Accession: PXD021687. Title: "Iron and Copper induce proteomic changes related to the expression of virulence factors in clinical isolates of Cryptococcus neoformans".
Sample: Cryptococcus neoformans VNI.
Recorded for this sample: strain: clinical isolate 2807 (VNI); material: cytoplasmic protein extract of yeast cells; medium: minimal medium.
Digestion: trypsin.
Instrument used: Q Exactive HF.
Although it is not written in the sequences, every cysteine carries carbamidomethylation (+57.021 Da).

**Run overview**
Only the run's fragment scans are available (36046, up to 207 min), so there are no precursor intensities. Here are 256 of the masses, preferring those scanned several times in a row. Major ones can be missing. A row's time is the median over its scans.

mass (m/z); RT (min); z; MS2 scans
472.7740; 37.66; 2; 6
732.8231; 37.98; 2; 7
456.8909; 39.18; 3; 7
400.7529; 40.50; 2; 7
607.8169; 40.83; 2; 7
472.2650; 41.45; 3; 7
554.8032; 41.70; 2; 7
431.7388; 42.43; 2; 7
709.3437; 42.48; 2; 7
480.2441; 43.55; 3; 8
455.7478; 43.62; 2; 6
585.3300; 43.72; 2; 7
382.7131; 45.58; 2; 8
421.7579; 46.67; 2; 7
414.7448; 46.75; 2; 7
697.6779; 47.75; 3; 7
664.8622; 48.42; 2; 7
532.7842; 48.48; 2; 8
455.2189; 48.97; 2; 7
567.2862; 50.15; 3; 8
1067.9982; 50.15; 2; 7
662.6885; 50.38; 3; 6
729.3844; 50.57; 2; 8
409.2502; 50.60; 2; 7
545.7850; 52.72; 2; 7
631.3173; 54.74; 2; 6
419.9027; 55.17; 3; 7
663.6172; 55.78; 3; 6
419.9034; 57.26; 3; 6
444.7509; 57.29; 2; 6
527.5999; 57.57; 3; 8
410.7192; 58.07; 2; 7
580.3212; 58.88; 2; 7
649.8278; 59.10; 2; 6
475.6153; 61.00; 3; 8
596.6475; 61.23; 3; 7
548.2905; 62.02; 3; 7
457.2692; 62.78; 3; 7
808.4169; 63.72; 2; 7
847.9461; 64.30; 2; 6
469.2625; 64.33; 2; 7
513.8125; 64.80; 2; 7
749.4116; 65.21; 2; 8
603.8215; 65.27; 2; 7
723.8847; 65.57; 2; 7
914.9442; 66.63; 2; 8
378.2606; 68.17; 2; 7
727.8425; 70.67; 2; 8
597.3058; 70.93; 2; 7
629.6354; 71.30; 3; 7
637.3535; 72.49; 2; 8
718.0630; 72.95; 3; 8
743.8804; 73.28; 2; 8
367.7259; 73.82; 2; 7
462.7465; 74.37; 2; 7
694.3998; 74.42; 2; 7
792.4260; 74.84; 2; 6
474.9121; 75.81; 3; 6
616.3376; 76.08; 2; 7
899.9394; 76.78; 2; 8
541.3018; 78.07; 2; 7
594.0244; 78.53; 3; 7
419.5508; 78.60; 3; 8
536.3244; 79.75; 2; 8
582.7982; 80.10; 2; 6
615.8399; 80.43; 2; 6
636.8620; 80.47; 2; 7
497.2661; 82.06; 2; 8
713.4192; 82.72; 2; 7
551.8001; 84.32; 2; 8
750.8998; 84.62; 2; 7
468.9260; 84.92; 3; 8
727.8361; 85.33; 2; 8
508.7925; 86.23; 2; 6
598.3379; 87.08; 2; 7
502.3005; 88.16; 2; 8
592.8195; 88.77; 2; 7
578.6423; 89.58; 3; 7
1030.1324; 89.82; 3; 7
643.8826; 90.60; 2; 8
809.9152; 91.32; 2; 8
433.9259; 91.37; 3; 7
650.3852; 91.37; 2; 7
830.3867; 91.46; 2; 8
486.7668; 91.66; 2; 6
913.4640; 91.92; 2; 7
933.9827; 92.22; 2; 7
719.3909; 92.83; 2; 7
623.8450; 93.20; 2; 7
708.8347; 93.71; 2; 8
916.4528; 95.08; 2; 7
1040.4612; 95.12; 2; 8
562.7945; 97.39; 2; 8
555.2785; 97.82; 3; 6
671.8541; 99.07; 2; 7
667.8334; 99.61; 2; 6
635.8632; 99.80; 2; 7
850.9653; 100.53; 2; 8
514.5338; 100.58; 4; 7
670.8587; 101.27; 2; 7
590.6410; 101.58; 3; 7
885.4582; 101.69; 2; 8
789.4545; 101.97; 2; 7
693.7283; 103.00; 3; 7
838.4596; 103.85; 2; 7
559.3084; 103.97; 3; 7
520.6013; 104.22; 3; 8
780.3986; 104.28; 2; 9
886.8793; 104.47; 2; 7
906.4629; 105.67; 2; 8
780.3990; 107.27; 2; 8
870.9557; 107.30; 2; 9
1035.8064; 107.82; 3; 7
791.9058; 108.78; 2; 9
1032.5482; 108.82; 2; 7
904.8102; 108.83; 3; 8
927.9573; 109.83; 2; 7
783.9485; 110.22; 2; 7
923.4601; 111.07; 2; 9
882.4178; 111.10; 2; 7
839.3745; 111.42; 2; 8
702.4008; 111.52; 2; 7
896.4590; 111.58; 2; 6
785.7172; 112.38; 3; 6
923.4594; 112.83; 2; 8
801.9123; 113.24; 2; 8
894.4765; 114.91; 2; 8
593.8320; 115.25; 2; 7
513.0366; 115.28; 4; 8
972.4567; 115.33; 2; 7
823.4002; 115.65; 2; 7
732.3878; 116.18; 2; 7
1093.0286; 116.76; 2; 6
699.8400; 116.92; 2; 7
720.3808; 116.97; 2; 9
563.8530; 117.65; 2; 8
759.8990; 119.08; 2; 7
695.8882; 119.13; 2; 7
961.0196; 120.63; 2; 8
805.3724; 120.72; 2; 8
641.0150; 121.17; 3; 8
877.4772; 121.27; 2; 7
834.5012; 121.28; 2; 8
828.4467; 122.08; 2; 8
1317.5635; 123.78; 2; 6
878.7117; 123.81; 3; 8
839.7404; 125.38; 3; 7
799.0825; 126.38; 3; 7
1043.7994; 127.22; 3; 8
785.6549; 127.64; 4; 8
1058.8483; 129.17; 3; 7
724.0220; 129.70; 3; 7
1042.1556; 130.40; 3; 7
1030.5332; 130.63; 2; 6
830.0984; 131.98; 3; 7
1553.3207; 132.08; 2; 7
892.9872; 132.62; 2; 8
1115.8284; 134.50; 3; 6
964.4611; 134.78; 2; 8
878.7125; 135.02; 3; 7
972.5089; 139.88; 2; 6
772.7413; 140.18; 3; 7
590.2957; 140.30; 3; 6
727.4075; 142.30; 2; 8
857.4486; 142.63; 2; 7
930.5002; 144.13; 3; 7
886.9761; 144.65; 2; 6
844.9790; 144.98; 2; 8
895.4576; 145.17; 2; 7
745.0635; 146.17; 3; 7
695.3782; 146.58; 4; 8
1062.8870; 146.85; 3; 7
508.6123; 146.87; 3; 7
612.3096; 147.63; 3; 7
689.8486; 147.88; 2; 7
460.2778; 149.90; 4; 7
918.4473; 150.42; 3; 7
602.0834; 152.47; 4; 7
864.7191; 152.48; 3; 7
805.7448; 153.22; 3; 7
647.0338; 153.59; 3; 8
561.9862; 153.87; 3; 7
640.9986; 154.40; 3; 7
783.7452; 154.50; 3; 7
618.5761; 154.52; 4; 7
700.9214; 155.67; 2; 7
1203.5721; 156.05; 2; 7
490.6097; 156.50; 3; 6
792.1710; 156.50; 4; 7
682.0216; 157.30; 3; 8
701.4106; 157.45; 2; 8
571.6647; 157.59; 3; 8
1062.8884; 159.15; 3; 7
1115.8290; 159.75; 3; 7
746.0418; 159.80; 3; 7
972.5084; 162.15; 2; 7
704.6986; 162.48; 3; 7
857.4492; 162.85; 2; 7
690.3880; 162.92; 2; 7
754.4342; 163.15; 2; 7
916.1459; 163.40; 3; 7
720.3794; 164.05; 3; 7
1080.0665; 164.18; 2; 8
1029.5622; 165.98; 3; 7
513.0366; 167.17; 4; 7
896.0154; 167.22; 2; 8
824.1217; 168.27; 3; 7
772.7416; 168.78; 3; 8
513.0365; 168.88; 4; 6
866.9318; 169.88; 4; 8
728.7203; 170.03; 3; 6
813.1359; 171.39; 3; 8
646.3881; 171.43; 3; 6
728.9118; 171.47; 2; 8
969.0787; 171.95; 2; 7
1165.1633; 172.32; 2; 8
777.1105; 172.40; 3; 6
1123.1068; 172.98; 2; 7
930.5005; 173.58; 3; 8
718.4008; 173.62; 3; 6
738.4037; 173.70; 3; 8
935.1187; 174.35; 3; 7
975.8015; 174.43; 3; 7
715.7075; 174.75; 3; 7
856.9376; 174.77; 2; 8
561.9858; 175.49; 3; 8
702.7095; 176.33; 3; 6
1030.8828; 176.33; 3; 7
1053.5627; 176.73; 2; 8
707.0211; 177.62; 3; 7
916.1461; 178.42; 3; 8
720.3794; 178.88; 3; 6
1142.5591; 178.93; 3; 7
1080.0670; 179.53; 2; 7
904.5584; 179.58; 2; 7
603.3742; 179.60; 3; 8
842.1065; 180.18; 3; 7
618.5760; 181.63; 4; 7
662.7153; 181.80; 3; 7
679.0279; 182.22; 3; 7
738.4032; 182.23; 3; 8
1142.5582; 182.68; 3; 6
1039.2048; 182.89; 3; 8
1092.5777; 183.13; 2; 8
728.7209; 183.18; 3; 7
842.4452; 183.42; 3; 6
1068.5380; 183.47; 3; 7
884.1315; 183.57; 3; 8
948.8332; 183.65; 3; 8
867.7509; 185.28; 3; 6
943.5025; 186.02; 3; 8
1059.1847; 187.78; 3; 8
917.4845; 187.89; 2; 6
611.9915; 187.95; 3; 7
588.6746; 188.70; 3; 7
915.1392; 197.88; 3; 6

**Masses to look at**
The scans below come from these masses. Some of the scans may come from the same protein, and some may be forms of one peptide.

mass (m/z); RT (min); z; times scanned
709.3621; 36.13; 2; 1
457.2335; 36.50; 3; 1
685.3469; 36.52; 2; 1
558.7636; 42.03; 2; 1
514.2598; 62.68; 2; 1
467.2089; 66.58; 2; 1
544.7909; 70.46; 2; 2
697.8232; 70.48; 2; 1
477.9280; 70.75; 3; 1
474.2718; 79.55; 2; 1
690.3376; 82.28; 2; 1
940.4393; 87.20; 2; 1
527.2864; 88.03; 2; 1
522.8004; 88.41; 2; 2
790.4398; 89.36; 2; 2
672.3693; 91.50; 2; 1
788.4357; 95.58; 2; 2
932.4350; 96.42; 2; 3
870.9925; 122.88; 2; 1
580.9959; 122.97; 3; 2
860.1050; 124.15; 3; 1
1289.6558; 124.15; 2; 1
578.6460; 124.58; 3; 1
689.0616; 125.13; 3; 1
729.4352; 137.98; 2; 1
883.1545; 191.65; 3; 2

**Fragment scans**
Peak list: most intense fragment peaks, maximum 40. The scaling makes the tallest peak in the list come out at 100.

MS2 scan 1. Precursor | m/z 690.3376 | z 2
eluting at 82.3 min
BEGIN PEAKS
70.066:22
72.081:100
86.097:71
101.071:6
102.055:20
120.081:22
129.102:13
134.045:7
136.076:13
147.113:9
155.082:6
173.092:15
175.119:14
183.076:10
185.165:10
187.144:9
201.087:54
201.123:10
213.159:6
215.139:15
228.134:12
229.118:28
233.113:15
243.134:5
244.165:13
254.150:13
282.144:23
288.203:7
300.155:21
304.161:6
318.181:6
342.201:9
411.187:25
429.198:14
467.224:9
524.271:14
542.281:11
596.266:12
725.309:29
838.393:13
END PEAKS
Ion assignments: 72.081 is imm. V, 86.097 is imm. L/I, 201.087 is b2, 725.309 is y5, 229.118 is int(VE), 411.187 is b4-H2O, 282.144 is b3-H2O, 300.155 is b3, 102.055 is a1, 215.139 is int(EL-CO), 173.092 is a2, 524.271 is b5-H2O, 175.119 is y1, 429.198 is b4, 838.393 is y6, 136.076 is imm. Y, 596.266 is y4, 542.281 is b5, 183.076 is b2-H2O, 201.123 is int(VE-CO), 342.201 is int(VEL), 467.224 is y3, 304.161 is y2, 243.134 is int(EL)
First choice: EAVELIEEYER (very strong, 99%)

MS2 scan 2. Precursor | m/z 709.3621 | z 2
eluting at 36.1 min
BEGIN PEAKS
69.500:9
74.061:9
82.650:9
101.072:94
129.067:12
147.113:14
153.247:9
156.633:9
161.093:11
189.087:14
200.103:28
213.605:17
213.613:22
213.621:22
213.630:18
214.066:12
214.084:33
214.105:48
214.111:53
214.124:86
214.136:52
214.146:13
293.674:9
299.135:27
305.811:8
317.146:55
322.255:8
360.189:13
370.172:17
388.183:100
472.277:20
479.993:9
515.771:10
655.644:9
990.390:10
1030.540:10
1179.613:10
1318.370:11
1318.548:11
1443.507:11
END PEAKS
Ion assignments: 388.183 is b4, 101.072 is imm. Q, 317.146 is b3, 299.135 is b3-H2O, 472.277 is y4, 370.172 is b4-H2O, 147.113 is y1, 189.087 is b2, 360.189 is a4, 161.093 is a2, 1030.540 is y10, 515.771 is y10^2, 74.061 is a1
First choice: TSQAPLSSSSPEVK (strong, 90%)

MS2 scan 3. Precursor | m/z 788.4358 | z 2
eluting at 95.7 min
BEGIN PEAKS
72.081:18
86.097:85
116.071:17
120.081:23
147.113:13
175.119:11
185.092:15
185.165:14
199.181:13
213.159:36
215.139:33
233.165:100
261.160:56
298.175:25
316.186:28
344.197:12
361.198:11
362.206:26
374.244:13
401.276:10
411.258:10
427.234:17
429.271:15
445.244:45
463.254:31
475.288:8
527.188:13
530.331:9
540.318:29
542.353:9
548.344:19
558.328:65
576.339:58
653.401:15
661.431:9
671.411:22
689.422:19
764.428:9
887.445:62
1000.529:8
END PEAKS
Ion assignments: 233.165 is a2, 86.097 is imm. L/I, 558.328 is b5-H2O, 887.445 is y9, 576.339 is b5, 261.160 is b2, 445.244 is b4-H2O, 215.139 is int(IT), 463.254 is b4, 316.186 is int(ITT), 362.206 is b3, 298.175 is int(ITT-H2O), 120.081 is imm. F, 671.411 is b6-H2O, 689.422 is b6, 548.344 is a5, 429.271 is int(ITTL), 147.113 is y1, 344.197 is b3-H2O, 661.431 is a6, 1000.529 is y10
First choice: FITTLIPAEGSGLEK (strong, 90%)

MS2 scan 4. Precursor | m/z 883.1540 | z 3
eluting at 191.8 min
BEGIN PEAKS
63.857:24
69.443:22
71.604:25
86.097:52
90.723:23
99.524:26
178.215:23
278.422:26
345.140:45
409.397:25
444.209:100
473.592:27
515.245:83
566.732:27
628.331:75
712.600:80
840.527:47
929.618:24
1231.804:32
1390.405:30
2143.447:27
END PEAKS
Ion assignments: 444.209 is b4, 515.245 is b5, 628.331 is b6, 86.097 is imm. L/I, 840.527 is y8, 345.140 is b3
First choice: [+42.0106]-STNVALLGSGVFAQASYVPALLSLAR (weak, 60%)

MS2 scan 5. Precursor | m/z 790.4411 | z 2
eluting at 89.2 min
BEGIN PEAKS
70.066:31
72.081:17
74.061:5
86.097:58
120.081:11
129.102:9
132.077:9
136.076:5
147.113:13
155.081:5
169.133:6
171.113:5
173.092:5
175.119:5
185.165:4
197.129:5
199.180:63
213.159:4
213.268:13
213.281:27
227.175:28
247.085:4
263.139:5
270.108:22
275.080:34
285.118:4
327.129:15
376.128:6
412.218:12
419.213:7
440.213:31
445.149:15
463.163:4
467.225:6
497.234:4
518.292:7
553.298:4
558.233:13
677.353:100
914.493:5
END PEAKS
Ion assignments: -
First choice: no reliable match

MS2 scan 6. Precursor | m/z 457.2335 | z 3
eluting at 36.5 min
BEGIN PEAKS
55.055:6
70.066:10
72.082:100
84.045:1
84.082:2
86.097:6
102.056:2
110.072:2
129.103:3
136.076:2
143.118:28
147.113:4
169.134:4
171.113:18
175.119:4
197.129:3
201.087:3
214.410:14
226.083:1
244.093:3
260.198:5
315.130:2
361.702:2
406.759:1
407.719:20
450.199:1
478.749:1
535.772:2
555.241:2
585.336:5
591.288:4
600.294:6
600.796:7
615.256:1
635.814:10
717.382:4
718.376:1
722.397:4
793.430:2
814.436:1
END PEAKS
Ion assignments: 72.082 is imm. V, 143.118 is a2, 171.113 is b2, 635.814 is y11^2, 70.066 is imm. P, 600.796 is y10^2 13C, 600.294 is y10^2, 86.097 is imm. L/I, 585.336 is y5, 722.397 is y6, 175.119 is y1, 591.288 is y10-H2O^2, 201.087 is int(AE), 244.093 is int(EN), 136.076 is imm. Y, 535.772 is y9^2, 110.072 is imm. H, 102.056 is imm. E, 315.130 is int(AEN), 361.702 is y6^2, 793.430 is y7, 226.083 is int(EN-H2O), 478.749 is y8^2, 84.045 is imm. E-H2O
First choice: VAENYAHEPALR (very strong, 99%)

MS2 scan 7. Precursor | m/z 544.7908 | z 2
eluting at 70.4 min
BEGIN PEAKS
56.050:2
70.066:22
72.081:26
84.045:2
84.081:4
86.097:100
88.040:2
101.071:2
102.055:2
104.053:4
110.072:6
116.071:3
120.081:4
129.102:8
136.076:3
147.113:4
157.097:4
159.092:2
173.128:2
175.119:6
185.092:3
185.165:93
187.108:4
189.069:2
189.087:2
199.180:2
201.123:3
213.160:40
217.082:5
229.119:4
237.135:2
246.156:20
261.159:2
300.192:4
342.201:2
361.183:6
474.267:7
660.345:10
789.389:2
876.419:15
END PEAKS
Ion assignments: 86.097 is imm. L/I, 185.165 is a2, 213.160 is b2, 72.081 is imm. V, 246.156 is y2, 876.419 is y7, 660.345 is y5, 474.267 is y4, 361.183 is y3, 175.119 is y1, 217.082 is int(SE), 300.192 is b3, 229.119 is int(ID), 187.108 is int(VS), 201.123 is int(ID-CO), 189.087 is int(SE-CO), 159.092 is imm. W, 789.389 is y6, 102.055 is imm. E, 84.045 is imm. E-H2O, 88.040 is imm. D
First choice: IVSEWIDAR (very strong, 99%)

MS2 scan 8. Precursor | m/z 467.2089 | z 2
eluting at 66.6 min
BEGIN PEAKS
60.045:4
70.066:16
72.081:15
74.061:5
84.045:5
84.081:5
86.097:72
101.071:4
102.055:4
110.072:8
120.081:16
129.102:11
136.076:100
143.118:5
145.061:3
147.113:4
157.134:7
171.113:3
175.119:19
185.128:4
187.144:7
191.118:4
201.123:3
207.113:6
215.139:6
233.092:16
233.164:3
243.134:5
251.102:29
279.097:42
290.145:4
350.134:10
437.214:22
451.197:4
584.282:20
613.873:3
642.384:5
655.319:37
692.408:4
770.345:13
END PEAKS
Ion assignments: 136.076 is imm. Y, 279.097 is b2, 655.319 is y5, 251.102 is a2, 437.214 is y3, 584.282 is y4, 175.119 is y1, 120.081 is imm. F, 770.345 is y6, 350.134 is b3, 290.145 is y2
First choice: YDAFFDR (very strong, 99%)

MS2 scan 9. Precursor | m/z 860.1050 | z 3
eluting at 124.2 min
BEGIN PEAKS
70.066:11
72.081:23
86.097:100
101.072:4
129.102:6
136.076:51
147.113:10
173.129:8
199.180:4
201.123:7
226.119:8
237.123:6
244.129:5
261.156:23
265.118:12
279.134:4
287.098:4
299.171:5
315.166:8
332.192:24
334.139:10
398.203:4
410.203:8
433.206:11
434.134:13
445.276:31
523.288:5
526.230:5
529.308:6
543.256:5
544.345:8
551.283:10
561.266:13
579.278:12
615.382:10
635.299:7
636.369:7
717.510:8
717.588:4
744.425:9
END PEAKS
Ion assignments: 86.097 is imm. L/I, 136.076 is imm. Y, 445.276 is y4, 332.192 is y3, 261.156 is y2, 72.081 is imm. V, 561.266 is b6-H2O, 265.118 is b2, 579.278 is b6, 70.066 is imm. P, 433.206 is b4-H2O, 551.283 is a6, 147.113 is y1, 334.139 is b3-H2O, 615.382 is y6, 744.425 is y7, 544.345 is y5, 226.119 is int(PQ), 315.166 is y3-NH3, 410.203 is int(PSPQ), 636.369 is int(PSPQLL), 129.102 is y1-H2O, 237.123 is a2, 523.288 is int(PSPQL), 299.171 is int(LAN), 244.129 is y2-NH3, 101.072 is imm. Q
First choice: YTSVGAPSPQLLYGDDGLEAVLANK (strong, 90%)

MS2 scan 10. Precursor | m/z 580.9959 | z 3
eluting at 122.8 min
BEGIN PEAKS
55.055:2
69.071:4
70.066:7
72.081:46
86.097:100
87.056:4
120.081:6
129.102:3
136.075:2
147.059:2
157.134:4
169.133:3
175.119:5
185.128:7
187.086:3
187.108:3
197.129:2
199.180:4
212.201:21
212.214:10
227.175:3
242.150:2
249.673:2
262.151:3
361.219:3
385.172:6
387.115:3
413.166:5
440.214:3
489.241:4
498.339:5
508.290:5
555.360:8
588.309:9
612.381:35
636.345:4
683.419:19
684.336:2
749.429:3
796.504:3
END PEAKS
Ion assignments: 86.097 is imm. L/I, 72.081 is imm. V, 612.381 is y6, 683.419 is y7, 555.360 is y5, 70.066 is imm. P, 185.128 is int(IA), 175.119 is y1, 498.339 is y4, 157.134 is int(IA-CO), 87.056 is imm. N, 199.180 is int(LI-CO), 796.504 is y8, 440.214 is b4-H2O, 227.175 is int(LI), 684.336 is b6-H2O, 242.150 is int(IAG), 249.673 is y4^2
First choice: ETINMLSGVIAGGPLIR (strong, 90%)

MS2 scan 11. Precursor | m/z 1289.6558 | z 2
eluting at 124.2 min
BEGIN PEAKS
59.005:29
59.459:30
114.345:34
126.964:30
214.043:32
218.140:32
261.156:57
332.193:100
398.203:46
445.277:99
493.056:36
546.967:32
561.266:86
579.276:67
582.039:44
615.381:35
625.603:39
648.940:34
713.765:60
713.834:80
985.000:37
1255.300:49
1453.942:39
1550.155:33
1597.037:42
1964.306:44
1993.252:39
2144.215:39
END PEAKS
Same neutral mass as scan 9, at another charge and at about the same time. Recurring here: that scan's b6, y2, y3, y4 and y6.
Ion assignments: 332.193 is y3, 445.277 is y4, 561.266 is b6-H2O, 579.276 is b6, 261.156 is y2, 615.381 is y6
First choice: YTSVGAPSPQLLYGDDGLEAVLANK (weak, 60%)

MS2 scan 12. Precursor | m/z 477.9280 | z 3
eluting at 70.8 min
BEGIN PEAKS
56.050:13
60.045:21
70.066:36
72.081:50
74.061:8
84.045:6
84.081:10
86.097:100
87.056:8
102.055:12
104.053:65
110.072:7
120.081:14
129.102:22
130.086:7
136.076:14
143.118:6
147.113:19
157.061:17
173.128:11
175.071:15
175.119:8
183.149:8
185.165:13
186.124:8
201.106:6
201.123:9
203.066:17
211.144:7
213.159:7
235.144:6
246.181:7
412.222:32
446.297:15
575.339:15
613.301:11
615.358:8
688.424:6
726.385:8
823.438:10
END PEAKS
Ion assignments: 86.097 is imm. L/I, 72.081 is imm. V, 129.102 is y1-H2O, 60.045 is a1, 147.113 is y1, 203.066 is b2, 446.297 is y4, 175.071 is a2, 575.339 is y5, 185.165 is int(LV-CO), 102.055 is imm. E, 173.128 is int(SL-CO), 84.081 is imm. K-NH3, 201.123 is int(SL), 186.124 is int(GK), 87.056 is imm. N, 615.358 is y11^2, 74.061 is y1^2, 130.086 is y1-NH3, 213.159 is int(LV), 246.181 is y2, 688.424 is y6, 84.045 is imm. E-H2O
First choice: SDGKEINLESLVK (very strong, 99%)

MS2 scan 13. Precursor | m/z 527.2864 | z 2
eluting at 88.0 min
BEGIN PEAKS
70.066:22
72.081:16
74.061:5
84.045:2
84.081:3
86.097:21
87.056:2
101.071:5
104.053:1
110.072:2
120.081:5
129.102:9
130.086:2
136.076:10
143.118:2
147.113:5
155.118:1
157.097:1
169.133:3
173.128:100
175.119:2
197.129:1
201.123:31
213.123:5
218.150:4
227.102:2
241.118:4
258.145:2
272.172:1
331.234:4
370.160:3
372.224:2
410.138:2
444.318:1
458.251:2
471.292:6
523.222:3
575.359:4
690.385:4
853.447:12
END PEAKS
Ion assignments: 173.128 is a2, 201.123 is b2, 86.097 is imm. L/I, 72.081 is imm. V, 853.447 is y7, 136.076 is imm. Y, 129.102 is y1-H2O, 147.113 is y1, 74.061 is a1, 575.359 is y5, 690.385 is y6, 218.150 is y2, 331.234 is y3, 523.222 is int(YDML), 84.081 is imm. K-NH3, 130.086 is y1-NH3, 410.138 is int(YDM), 104.053 is imm. M, 444.318 is y4
First choice: TVYDMLLAK (very strong, 99%)

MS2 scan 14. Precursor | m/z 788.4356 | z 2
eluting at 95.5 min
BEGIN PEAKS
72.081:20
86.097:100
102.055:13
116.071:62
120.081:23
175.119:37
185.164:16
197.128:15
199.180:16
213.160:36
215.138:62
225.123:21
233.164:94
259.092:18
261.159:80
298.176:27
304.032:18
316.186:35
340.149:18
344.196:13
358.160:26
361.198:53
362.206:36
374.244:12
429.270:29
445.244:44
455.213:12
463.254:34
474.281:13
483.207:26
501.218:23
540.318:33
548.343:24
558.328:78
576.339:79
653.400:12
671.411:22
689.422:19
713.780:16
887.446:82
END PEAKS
Same precursor as scan 3 and at about the same time. Recurring here: scan 3's b2, b3, b4, b5, b6 and y9.
Ion assignments: 86.097 is imm. L/I, 233.164 is a2, 887.446 is y9, 261.159 is b2, 576.339 is b5, 558.328 is b5-H2O, 215.138 is int(IT), 445.244 is b4-H2O, 362.206 is b3, 316.186 is int(ITT), 463.254 is b4, 429.270 is int(ITTL), 298.176 is int(ITT-H2O), 548.343 is a5, 120.081 is imm. F, 671.411 is b6-H2O, 689.422 is b6, 197.128 is int(IT-H2O), 102.055 is imm. E, 344.196 is b3-H2O
First choice: FITTLIPAEGSGLEK (strong, 90%)

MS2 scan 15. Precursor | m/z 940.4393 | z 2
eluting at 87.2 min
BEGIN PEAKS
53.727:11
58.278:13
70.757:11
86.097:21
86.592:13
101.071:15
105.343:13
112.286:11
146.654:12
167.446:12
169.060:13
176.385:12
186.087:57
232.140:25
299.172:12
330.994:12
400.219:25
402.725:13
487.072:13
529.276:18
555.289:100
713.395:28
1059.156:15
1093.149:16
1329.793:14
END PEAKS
Ion assignments: 555.289 is y5, 186.087 is b2, 400.219 is b4, 232.140 is y2, 86.097 is imm. L/I, 529.276 is b5-H2O, 101.071 is imm. Q, 169.060 is b2-NH3, 299.172 is b3
First choice: GQITFSFANPDM[+15.9949]PPEGR (strong, 90%)

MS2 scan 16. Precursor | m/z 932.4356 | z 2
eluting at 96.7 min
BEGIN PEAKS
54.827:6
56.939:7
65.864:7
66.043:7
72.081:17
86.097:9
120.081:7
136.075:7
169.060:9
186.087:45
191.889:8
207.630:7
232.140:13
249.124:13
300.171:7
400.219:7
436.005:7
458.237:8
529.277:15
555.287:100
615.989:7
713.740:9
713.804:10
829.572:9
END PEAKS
Relative to scan 15, this peptide measures about 16.01 Da lighter. Recurring here: scan 15's b2, b4, y2 and y5.
Ion assignments: 555.287 is y5, 186.087 is b2, 529.277 is b5-H2O, 232.140 is y2, 249.124 is int(TF), 169.060 is b2-NH3, 86.097 is imm. L/I, 458.237 is y4, 400.219 is b4, 120.081 is imm. F
First choice: GQITFSFANPDMPPEGR (strong, 90%)

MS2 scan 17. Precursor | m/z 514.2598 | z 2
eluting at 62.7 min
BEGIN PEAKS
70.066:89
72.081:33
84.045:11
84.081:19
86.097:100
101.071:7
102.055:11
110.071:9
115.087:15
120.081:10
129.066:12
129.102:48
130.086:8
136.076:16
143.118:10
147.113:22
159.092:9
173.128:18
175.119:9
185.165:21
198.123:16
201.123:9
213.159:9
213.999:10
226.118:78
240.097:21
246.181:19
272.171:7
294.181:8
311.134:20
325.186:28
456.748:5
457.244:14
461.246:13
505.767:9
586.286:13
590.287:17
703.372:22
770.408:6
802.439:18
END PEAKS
Ion assignments: 86.097 is imm. L/I, 129.102 is y1-H2O, 147.113 is y1, 240.097 is b2-H2O, 311.134 is b3-H2O, 84.081 is imm. K-NH3, 136.076 is imm. Y, 457.244 is y3, 586.286 is y4, 102.055 is a1, 84.045 is imm. E-H2O, 120.081 is imm. F, 294.181 is y2, 130.086 is y1-NH3, 101.071 is imm. Q, 770.408 is y6
First choice: EQALEYFK (very strong, 99%)

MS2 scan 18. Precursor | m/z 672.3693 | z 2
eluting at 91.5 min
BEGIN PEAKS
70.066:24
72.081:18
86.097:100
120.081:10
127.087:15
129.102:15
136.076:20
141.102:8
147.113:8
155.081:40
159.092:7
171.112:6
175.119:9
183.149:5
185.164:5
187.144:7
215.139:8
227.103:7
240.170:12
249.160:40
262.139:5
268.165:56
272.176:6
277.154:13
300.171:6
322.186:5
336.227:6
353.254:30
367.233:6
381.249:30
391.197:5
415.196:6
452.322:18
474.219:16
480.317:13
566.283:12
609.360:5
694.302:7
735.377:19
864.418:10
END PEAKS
Ion assignments: 86.097 is imm. L/I, 268.165 is b3, 155.081 is b2, 381.249 is b4, 353.254 is a4, 70.066 is imm. P, 735.377 is y6, 452.322 is a5, 72.081 is imm. V, 127.087 is a2, 480.317 is b5, 240.170 is a3, 120.081 is imm. F, 864.418 is y7, 175.119 is y1, 609.360 is b6
First choice: GPLLVEGDFIQR (very strong, 98%)

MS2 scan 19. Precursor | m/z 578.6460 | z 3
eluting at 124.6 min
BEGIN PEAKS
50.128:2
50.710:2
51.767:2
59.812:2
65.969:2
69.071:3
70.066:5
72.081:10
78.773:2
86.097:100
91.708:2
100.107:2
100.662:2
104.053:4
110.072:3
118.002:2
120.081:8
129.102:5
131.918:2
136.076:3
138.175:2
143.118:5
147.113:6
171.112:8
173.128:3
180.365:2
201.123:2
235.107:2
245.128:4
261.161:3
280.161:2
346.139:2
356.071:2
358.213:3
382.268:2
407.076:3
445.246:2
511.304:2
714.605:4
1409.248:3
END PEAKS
Ion assignments: -
First choice: not identified

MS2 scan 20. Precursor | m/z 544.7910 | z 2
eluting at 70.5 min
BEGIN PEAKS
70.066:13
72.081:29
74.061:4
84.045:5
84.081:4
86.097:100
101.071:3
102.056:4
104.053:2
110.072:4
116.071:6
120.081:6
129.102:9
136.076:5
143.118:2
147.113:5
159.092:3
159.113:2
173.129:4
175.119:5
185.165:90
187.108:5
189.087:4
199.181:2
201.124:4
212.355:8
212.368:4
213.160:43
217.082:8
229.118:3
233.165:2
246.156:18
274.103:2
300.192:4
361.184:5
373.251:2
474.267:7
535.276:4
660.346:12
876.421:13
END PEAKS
Same precursor as scan 7 and at about the same time. The peaks in common include scan 7's b2, b3, y1, y2, y3, y4, y5 and y7.
Ion assignments: 86.097 is imm. L/I, 185.165 is a2, 213.160 is b2, 72.081 is imm. V, 246.156 is y2, 876.421 is y7, 660.346 is y5, 217.082 is int(SE), 474.267 is y4, 84.045 is imm. E-H2O, 175.119 is y1, 187.108 is int(VS), 361.184 is y3, 102.056 is imm. E, 300.192 is b3, 201.124 is int(ID-CO), 189.087 is int(SE-CO), 159.092 is imm. W, 229.118 is int(ID), 159.113 is int(VS-CO)
First choice: IVSEWIDAR (very strong, 99%)

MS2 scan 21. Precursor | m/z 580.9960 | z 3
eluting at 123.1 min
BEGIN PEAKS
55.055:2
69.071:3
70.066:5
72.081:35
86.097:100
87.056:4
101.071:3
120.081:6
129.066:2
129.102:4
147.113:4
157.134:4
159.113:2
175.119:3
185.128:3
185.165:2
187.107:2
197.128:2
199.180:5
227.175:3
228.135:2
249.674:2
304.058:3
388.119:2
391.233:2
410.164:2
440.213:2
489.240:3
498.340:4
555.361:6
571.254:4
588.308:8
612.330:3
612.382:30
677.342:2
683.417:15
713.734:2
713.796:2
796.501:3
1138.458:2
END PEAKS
Same precursor as scan 10 and at about the same time. The peaks in common include that scan's y1, y4, y4^2, y5, y6, y7 and y8.
Ion assignments: 86.097 is imm. L/I, 72.081 is imm. V, 612.382 is y6, 683.417 is y7, 555.361 is y5, 70.066 is imm. P, 199.180 is int(LI-CO), 157.134 is int(IA-CO), 498.340 is y4, 571.254 is b5-H2O, 87.056 is imm. N, 185.128 is int(IA), 796.501 is y8, 175.119 is y1, 101.071 is int(AG-CO), 227.175 is int(LI), 228.135 is int(IN), 129.066 is int(AG), 440.213 is b4-H2O, 249.674 is y4^2
First choice: ETINMLSGVIAGGPLIR (strong, 90%)

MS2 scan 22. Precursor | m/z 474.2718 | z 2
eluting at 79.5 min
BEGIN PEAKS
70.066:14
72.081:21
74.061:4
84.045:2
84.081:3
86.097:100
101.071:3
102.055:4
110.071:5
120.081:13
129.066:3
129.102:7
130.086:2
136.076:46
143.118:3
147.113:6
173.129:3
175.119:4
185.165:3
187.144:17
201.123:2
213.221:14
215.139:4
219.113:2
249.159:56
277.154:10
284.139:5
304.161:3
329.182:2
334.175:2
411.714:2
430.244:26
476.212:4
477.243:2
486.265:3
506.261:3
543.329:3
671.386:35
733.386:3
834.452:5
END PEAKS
Ion assignments: 86.097 is imm. L/I, 249.159 is a2, 136.076 is imm. Y, 671.386 is y6, 430.244 is y3, 70.066 is imm. P, 277.154 is b2, 129.102 is y1-H2O, 147.113 is y1, 284.139 is int(PW), 834.452 is y7, 84.081 is imm. K-NH3, 101.071 is int(GA-CO), 129.066 is int(GA), 543.329 is y4, 334.175 is b3, 130.086 is y1-NH3
First choice: LYGALPWK (very strong, 99%)

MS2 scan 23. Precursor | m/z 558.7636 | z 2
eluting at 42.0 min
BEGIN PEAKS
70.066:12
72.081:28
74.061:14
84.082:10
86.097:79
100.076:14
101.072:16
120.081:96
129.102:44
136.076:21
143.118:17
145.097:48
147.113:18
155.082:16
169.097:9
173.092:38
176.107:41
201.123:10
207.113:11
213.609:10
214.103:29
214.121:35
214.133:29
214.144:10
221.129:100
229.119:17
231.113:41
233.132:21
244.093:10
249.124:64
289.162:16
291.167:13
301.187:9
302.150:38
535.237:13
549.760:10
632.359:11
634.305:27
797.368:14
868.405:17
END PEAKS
Ion assignments: 221.129 is a2, 120.081 is imm. F, 249.124 is b2, 145.097 is int(TA-CO), 129.102 is y1-H2O, 231.113 is b2-H2O, 173.092 is int(TA), 302.150 is b3-H2O, 72.081 is imm. V, 634.305 is y6, 136.076 is imm. Y, 147.113 is y1, 868.405 is y8, 229.119 is int(VE), 155.082 is int(TA-H2O), 797.368 is y7, 74.061 is imm. T, 291.167 is y3, 535.237 is y5, 549.760 is p-H2O^2, 201.123 is int(VE-CO), 84.082 is imm. K-NH3
First choice: FTAYVEDGSK (very strong, 99%)

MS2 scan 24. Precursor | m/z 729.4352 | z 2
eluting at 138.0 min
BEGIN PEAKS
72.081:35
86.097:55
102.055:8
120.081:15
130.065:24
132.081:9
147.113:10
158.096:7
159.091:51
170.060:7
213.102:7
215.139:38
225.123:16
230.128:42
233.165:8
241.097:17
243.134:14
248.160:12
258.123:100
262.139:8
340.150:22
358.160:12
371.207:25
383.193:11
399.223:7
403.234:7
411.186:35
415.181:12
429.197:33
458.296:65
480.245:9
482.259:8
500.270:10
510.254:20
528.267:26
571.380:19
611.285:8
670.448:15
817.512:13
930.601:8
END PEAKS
Ion assignments: 458.296 is y4, 86.097 is imm. L/I, 215.139 is a2, 72.081 is imm. V, 411.186 is b4-H2O, 429.197 is b4, 528.267 is b5, 340.150 is b3-H2O, 510.254 is b5-H2O, 571.380 is y5, 225.123 is b2-H2O, 670.448 is y6, 120.081 is imm. F, 243.134 is b2, 817.512 is y7, 358.160 is b3, 248.160 is y2, 147.113 is y1, 500.270 is a5, 102.055 is a1, 930.601 is y8, 399.223 is int(IDAV)
First choice: EIDAVLFVLPITK (very strong, 99%)

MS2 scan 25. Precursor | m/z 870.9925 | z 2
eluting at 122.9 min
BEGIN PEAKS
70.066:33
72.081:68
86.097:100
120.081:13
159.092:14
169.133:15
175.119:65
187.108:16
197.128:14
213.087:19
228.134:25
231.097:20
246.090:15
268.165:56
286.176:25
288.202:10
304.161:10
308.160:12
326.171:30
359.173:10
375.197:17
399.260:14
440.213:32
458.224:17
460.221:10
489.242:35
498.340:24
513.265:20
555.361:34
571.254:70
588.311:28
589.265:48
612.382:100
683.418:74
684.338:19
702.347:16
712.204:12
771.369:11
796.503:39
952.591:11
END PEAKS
Same neutral mass as scan 21, at another charge and at about the same time. Recurring here: scan 21's y1, y4, y5, y6, y7 and y8.
Ion assignments: 86.097 is imm. L/I, 612.382 is y6, 683.418 is y7, 571.254 is b5-H2O, 72.081 is imm. V, 175.119 is y1, 268.165 is int(GPL), 589.265 is b5, 796.503 is y8, 555.361 is y5, 70.066 is imm. P, 440.213 is b4-H2O, 326.171 is b3-H2O, 228.134 is int(IN), 498.340 is y4, 231.097 is b2, 213.087 is b2-H2O, 684.338 is b6-H2O, 458.224 is b4, 702.347 is b6, 246.090 is int(NM), 952.591 is y10, 771.369 is b7-H2O, 288.202 is y2, 359.173 is int(INM), 460.221 is int(TINM)
First choice: ETINMLSGVIAGGPLIR (strong, 90%)
Apparently also in the isolation window: VSVLNDALNNIVNAER/2 at m/z 870.97, with 187.108 is b2, 286.176 is b3, 304.161 is y2, 375.197 is y3, 399.260 is b4, 489.242 is y4, 588.311 is y5

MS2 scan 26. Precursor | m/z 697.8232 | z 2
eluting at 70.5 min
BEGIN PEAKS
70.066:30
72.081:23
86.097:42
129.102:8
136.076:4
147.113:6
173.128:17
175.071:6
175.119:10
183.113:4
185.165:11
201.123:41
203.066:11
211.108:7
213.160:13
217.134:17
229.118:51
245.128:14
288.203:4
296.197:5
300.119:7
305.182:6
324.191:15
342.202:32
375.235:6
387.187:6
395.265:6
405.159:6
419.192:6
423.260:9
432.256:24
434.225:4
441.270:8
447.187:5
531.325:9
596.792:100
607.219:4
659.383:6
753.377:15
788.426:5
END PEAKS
Ion assignments: 596.792 is y10^2, 86.097 is imm. L/I, 201.123 is int(SL), 70.066 is imm. P, 432.256 is y4, 72.081 is imm. V, 217.134 is int(PF-CO), 173.128 is int(SL-CO), 245.128 is int(PF), 203.066 is b2, 175.119 is y1, 531.325 is y5, 300.119 is b3, 375.235 is y3, 175.071 is a2, 659.383 is y6, 405.159 is int(PFC), 419.192 is a4, 788.426 is y7, 447.187 is b4, 288.203 is y2, 607.219 is b5, 183.113 is int(SL-H2O)
First choice: SDPFCEQVGSLR (very strong, 99%)
Apparently also in the isolation window: EVIVAQGVYESAK/2 at m/z 696.87, with 147.113 is y1, 229.118 is b2, 305.182 is y3, 342.202 is b3, 434.225 is y4, 441.270 is b4, 753.377 is y7

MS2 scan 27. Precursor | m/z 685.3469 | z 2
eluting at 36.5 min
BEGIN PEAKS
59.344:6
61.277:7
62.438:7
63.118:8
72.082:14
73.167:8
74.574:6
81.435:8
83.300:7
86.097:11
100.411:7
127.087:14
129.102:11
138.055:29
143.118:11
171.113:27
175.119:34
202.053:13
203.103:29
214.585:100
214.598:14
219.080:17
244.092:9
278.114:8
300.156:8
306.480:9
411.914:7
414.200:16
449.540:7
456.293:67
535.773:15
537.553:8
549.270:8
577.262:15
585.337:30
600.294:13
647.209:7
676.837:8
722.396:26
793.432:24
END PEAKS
The same neutral mass as scan 6, in a different charge state and at about the same time. Shared peaks include scan 6's b2, y1, y5, y6, y7, y9^2 and y10^2.
Ion assignments: 456.293 is y4, 175.119 is y1, 585.337 is y5, 171.113 is b2, 722.396 is y6, 793.432 is y7, 414.200 is b4, 577.262 is b5, 535.773 is y9^2, 72.082 is imm. V, 600.294 is y10^2, 143.118 is a2, 86.097 is imm. L/I, 244.092 is int(EN), 676.837 is p-NH3^2, 278.114 is int(NY), 549.270 is a5, 300.156 is b3
First choice: VAENYAHEPALR (very strong, 99%)

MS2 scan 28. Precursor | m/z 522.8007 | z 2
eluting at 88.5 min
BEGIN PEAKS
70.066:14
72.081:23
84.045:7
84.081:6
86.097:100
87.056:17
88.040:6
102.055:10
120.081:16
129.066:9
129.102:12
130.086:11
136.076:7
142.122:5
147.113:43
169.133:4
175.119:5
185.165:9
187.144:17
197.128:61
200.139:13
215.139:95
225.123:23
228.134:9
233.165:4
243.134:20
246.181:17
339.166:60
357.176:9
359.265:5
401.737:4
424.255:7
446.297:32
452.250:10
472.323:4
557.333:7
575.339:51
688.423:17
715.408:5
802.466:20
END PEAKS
Compared with scan 12, the neutral mass is about 387.18 Da lighter. The peaks in common include that scan's y1, y2, y4, y5 and y6.
Ion assignments: 86.097 is imm. L/I, 215.139 is a2, 339.166 is b3-H2O, 575.339 is y5, 147.113 is y1, 446.297 is y4, 225.123 is b2-H2O, 72.081 is imm. V, 802.466 is y7, 243.134 is b2, 87.056 is imm. N, 246.181 is y2, 688.423 is y6, 200.139 is int(IN-CO), 129.102 is y1-H2O, 130.086 is y1-NH3, 102.055 is a1, 452.250 is b4-H2O, 357.176 is b3, 228.134 is int(IN), 557.333 is y5-H2O, 84.045 is imm. E-H2O, 84.081 is imm. K-NH3, 359.265 is y3, 401.737 is y7^2
First choice: EINLESLVK (very strong, 99%)

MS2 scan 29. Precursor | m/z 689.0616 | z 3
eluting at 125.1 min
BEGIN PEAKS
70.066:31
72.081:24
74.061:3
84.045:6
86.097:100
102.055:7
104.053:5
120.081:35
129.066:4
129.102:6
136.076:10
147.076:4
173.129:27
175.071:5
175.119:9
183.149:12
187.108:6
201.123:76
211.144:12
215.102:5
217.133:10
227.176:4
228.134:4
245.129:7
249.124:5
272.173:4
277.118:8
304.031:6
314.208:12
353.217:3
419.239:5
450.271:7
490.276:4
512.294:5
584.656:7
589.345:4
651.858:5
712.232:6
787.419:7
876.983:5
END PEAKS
Ion assignments: 86.097 is imm. L/I, 201.123 is b2, 120.081 is imm. F, 70.066 is imm. P, 173.129 is a2, 72.081 is imm. V, 211.144 is int(LP), 183.149 is int(LP-CO), 314.208 is b3, 175.119 is y1, 450.271 is int(PPAAL), 584.656 is y17^3, 787.419 is y7, 512.294 is y4, 651.858 is y12^2, 74.061 is a1, 353.217 is int(PAAL)
First choice: TVLPPAALPASFIGFASLHR (strong, 90%)

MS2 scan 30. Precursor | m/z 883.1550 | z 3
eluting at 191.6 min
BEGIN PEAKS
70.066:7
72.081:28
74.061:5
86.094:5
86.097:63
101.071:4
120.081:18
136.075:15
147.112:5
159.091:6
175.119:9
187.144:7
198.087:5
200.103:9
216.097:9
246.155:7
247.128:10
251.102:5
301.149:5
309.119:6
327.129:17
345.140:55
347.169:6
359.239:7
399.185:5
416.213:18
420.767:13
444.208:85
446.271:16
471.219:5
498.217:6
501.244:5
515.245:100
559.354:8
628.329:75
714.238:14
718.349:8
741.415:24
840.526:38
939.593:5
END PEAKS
Ion assignments: 515.245 is b5, 444.208 is b4, 628.329 is b6, 86.097 is imm. L/I, 345.140 is b3, 840.526 is y8, 72.081 is imm. V, 741.415 is b7, 120.081 is imm. F, 416.213 is a4, 327.129 is b3-H2O, 446.271 is y4, 136.075 is imm. Y, 420.767 is y8^2, 216.097 is int(TN), 175.119 is y1, 200.103 is int(AQ), 559.354 is y5, 359.239 is y3, 70.066 is imm. P, 246.155 is y2, 498.217 is b5-NH3, 347.169 is int(FAQ), 939.593 is y9, 198.087 is int(TN-H2O), 251.102 is int(SY), 74.061 is imm. T, 301.149 is int(GSGV), 101.071 is imm. Q
First choice: [+42.0106]-STNVALLGSGVFAQASYVPALLSLAR (strong, 90%)

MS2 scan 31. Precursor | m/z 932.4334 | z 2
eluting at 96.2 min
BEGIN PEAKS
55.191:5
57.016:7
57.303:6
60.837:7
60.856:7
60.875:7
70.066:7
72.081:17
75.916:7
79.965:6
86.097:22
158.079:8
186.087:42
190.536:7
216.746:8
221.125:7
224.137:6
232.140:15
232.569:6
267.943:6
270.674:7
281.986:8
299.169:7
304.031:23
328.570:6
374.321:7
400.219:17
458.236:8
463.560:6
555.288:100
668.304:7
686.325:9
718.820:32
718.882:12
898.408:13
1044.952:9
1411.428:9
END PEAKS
The same precursor as scan 16. The peaks in common include scan 16's b2, b4, y2, y4 and y5.
Ion assignments: 555.288 is y5, 186.087 is b2, 86.097 is imm. L/I, 400.219 is b4, 232.140 is y2, 898.408 is y8, 686.325 is y6, 458.236 is y4, 70.066 is imm. P, 299.169 is b3
First choice: GQITFSFANPDMPPEGR (strong, 90%)

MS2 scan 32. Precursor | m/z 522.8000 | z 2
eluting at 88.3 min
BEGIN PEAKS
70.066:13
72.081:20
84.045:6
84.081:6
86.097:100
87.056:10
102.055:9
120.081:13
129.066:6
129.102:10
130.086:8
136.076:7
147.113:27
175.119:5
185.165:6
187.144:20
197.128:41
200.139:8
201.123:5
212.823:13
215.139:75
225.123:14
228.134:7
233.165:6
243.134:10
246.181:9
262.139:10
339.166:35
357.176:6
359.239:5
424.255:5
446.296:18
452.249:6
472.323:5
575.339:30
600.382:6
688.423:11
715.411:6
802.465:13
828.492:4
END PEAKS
Same precursor as scan 28 and at about the same time. Shared peaks include scan 28's b2, b3, y1, y2, y4, y5, y6 and y7.
Ion assignments: 86.097 is imm. L/I, 215.139 is a2, 339.166 is b3-H2O, 575.339 is y5, 147.113 is y1, 72.081 is imm. V, 446.296 is y4, 225.123 is b2-H2O, 802.465 is y7, 688.423 is y6, 243.134 is b2, 129.102 is y1-H2O, 87.056 is imm. N, 246.181 is y2, 102.055 is a1, 200.139 is int(IN-CO), 130.086 is y1-NH3, 228.134 is int(IN), 357.176 is b3, 84.081 is imm. K-NH3, 84.045 is imm. E-H2O, 452.249 is b4-H2O, 201.123 is int(SL)
First choice: EINLESLVK (very strong, 99%)

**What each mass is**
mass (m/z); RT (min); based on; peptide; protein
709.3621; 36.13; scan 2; TSQAPLSSSSPEVK; Esterase/lipase (J9VEL1)
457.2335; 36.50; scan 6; VAENYAHEPALR; NAD-binding Rossmann fold oxidoreductase (J9VMJ0)
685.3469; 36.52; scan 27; VAENYAHEPALR; NAD-binding Rossmann fold oxidoreductase (J9VMJ0)
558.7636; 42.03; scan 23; FTAYVEDGSK; NAD-binding Rossmann fold oxidoreductase (J9VMJ0)
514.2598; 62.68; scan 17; EQALEYFK; Thioesterase domain-containing protein (J9VJ33)
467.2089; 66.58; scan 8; YDAFFDR; Esterase/lipase (J9VEL1)
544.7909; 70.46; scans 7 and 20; IVSEWIDAR; Esterase/lipase (J9VEL1)
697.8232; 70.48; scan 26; SDPFCEQVGSLR; Esterase/lipase (J9VEL1)
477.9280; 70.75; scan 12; SDGKEINLESLVK; NAD-binding Rossmann fold oxidoreductase (J9VMJ0)
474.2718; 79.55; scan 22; LYGALPWK; Glutathione hydrolase (J9VNW0)
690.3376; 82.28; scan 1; EAVELIEEYER; NAD-binding Rossmann fold oxidoreductase (J9VMJ0)
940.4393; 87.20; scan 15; GQITFSFANPDM[+15.9949]PPEGR; NAD-binding Rossmann fold oxidoreductase (J9VMJ0)
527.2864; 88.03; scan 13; TVYDMLLAK; Thioesterase domain-containing protein (J9VJ33)
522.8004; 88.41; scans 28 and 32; EINLESLVK; NAD-binding Rossmann fold oxidoreductase (J9VMJ0)
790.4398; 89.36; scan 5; no label; -
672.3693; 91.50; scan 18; GPLLVEGDFIQR; Glutathione hydrolase (J9VNW0)
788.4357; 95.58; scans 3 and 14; FITTLIPAEGSGLEK; NAD-binding Rossmann fold oxidoreductase (J9VMJ0)
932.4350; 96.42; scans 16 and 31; GQITFSFANPDMPPEGR; NAD-binding Rossmann fold oxidoreductase (J9VMJ0)
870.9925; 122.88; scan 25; ETINMLSGVIAGGPLIR; Esterase/lipase (J9VEL1)
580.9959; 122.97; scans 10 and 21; ETINMLSGVIAGGPLIR; Esterase/lipase (J9VEL1)
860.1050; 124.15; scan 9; YTSVGAPSPQLLYGDDGLEAVLANK; NAD-binding Rossmann fold oxidoreductase (J9VMJ0)
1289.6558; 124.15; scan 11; YTSVGAPSPQLLYGDDGLEAVLANK (uncertain); NAD-binding Rossmann fold oxidoreductase (J9VMJ0), if the peptide is right
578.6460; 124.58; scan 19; no label; -
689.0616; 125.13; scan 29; TVLPPAALPASFIGFASLHR; NAD-binding Rossmann fold oxidoreductase (J9VMJ0)
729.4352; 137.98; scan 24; EIDAVLFVLPITK; NAD-binding Rossmann fold oxidoreductase (J9VMJ0)
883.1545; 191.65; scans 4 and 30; [+42.0106]-STNVALLGSGVFAQASYVPALLSLAR; NAD-binding Rossmann fold oxidoreductase (J9VMJ0)

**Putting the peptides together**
- Scans 1, 3, 6, 9, 12, 14, 15, 16, 23, 24, 27, 28, 29, 30, 31 and 32: 11 peptides of NAD-binding Rossmann fold oxidoreductase (CNAG_02117, J9VMJ0). These scans cover residues 2-27, 51-88, 115-125, 136-147, 169-178, 208-227, 278-294, 318-332 and 386-398 of its 400 residues. Scans 4 and 11 may belong here too.
- Scans 2, 7, 8, 10, 20, 21, 25 and 26: 5 peptides of Esterase/lipase (CNAG_00648, J9VEL1). These scans cover residues 48-54, 74-87, 158-174, 221-232 and 313-321 of its 340 residues.
- Scans 13 and 17: 2 peptides of Thioesterase domain-containing protein (CNAG_07361, J9VJ33). These scans cover residues 126-133 and 186-194 of its 291 residues.
- Scans 18 and 22: 2 peptides of Glutathione hydrolase (CNAG_01026, J9VNW0). These scans cover residues 284-291 and 335-346 of its 711 residues.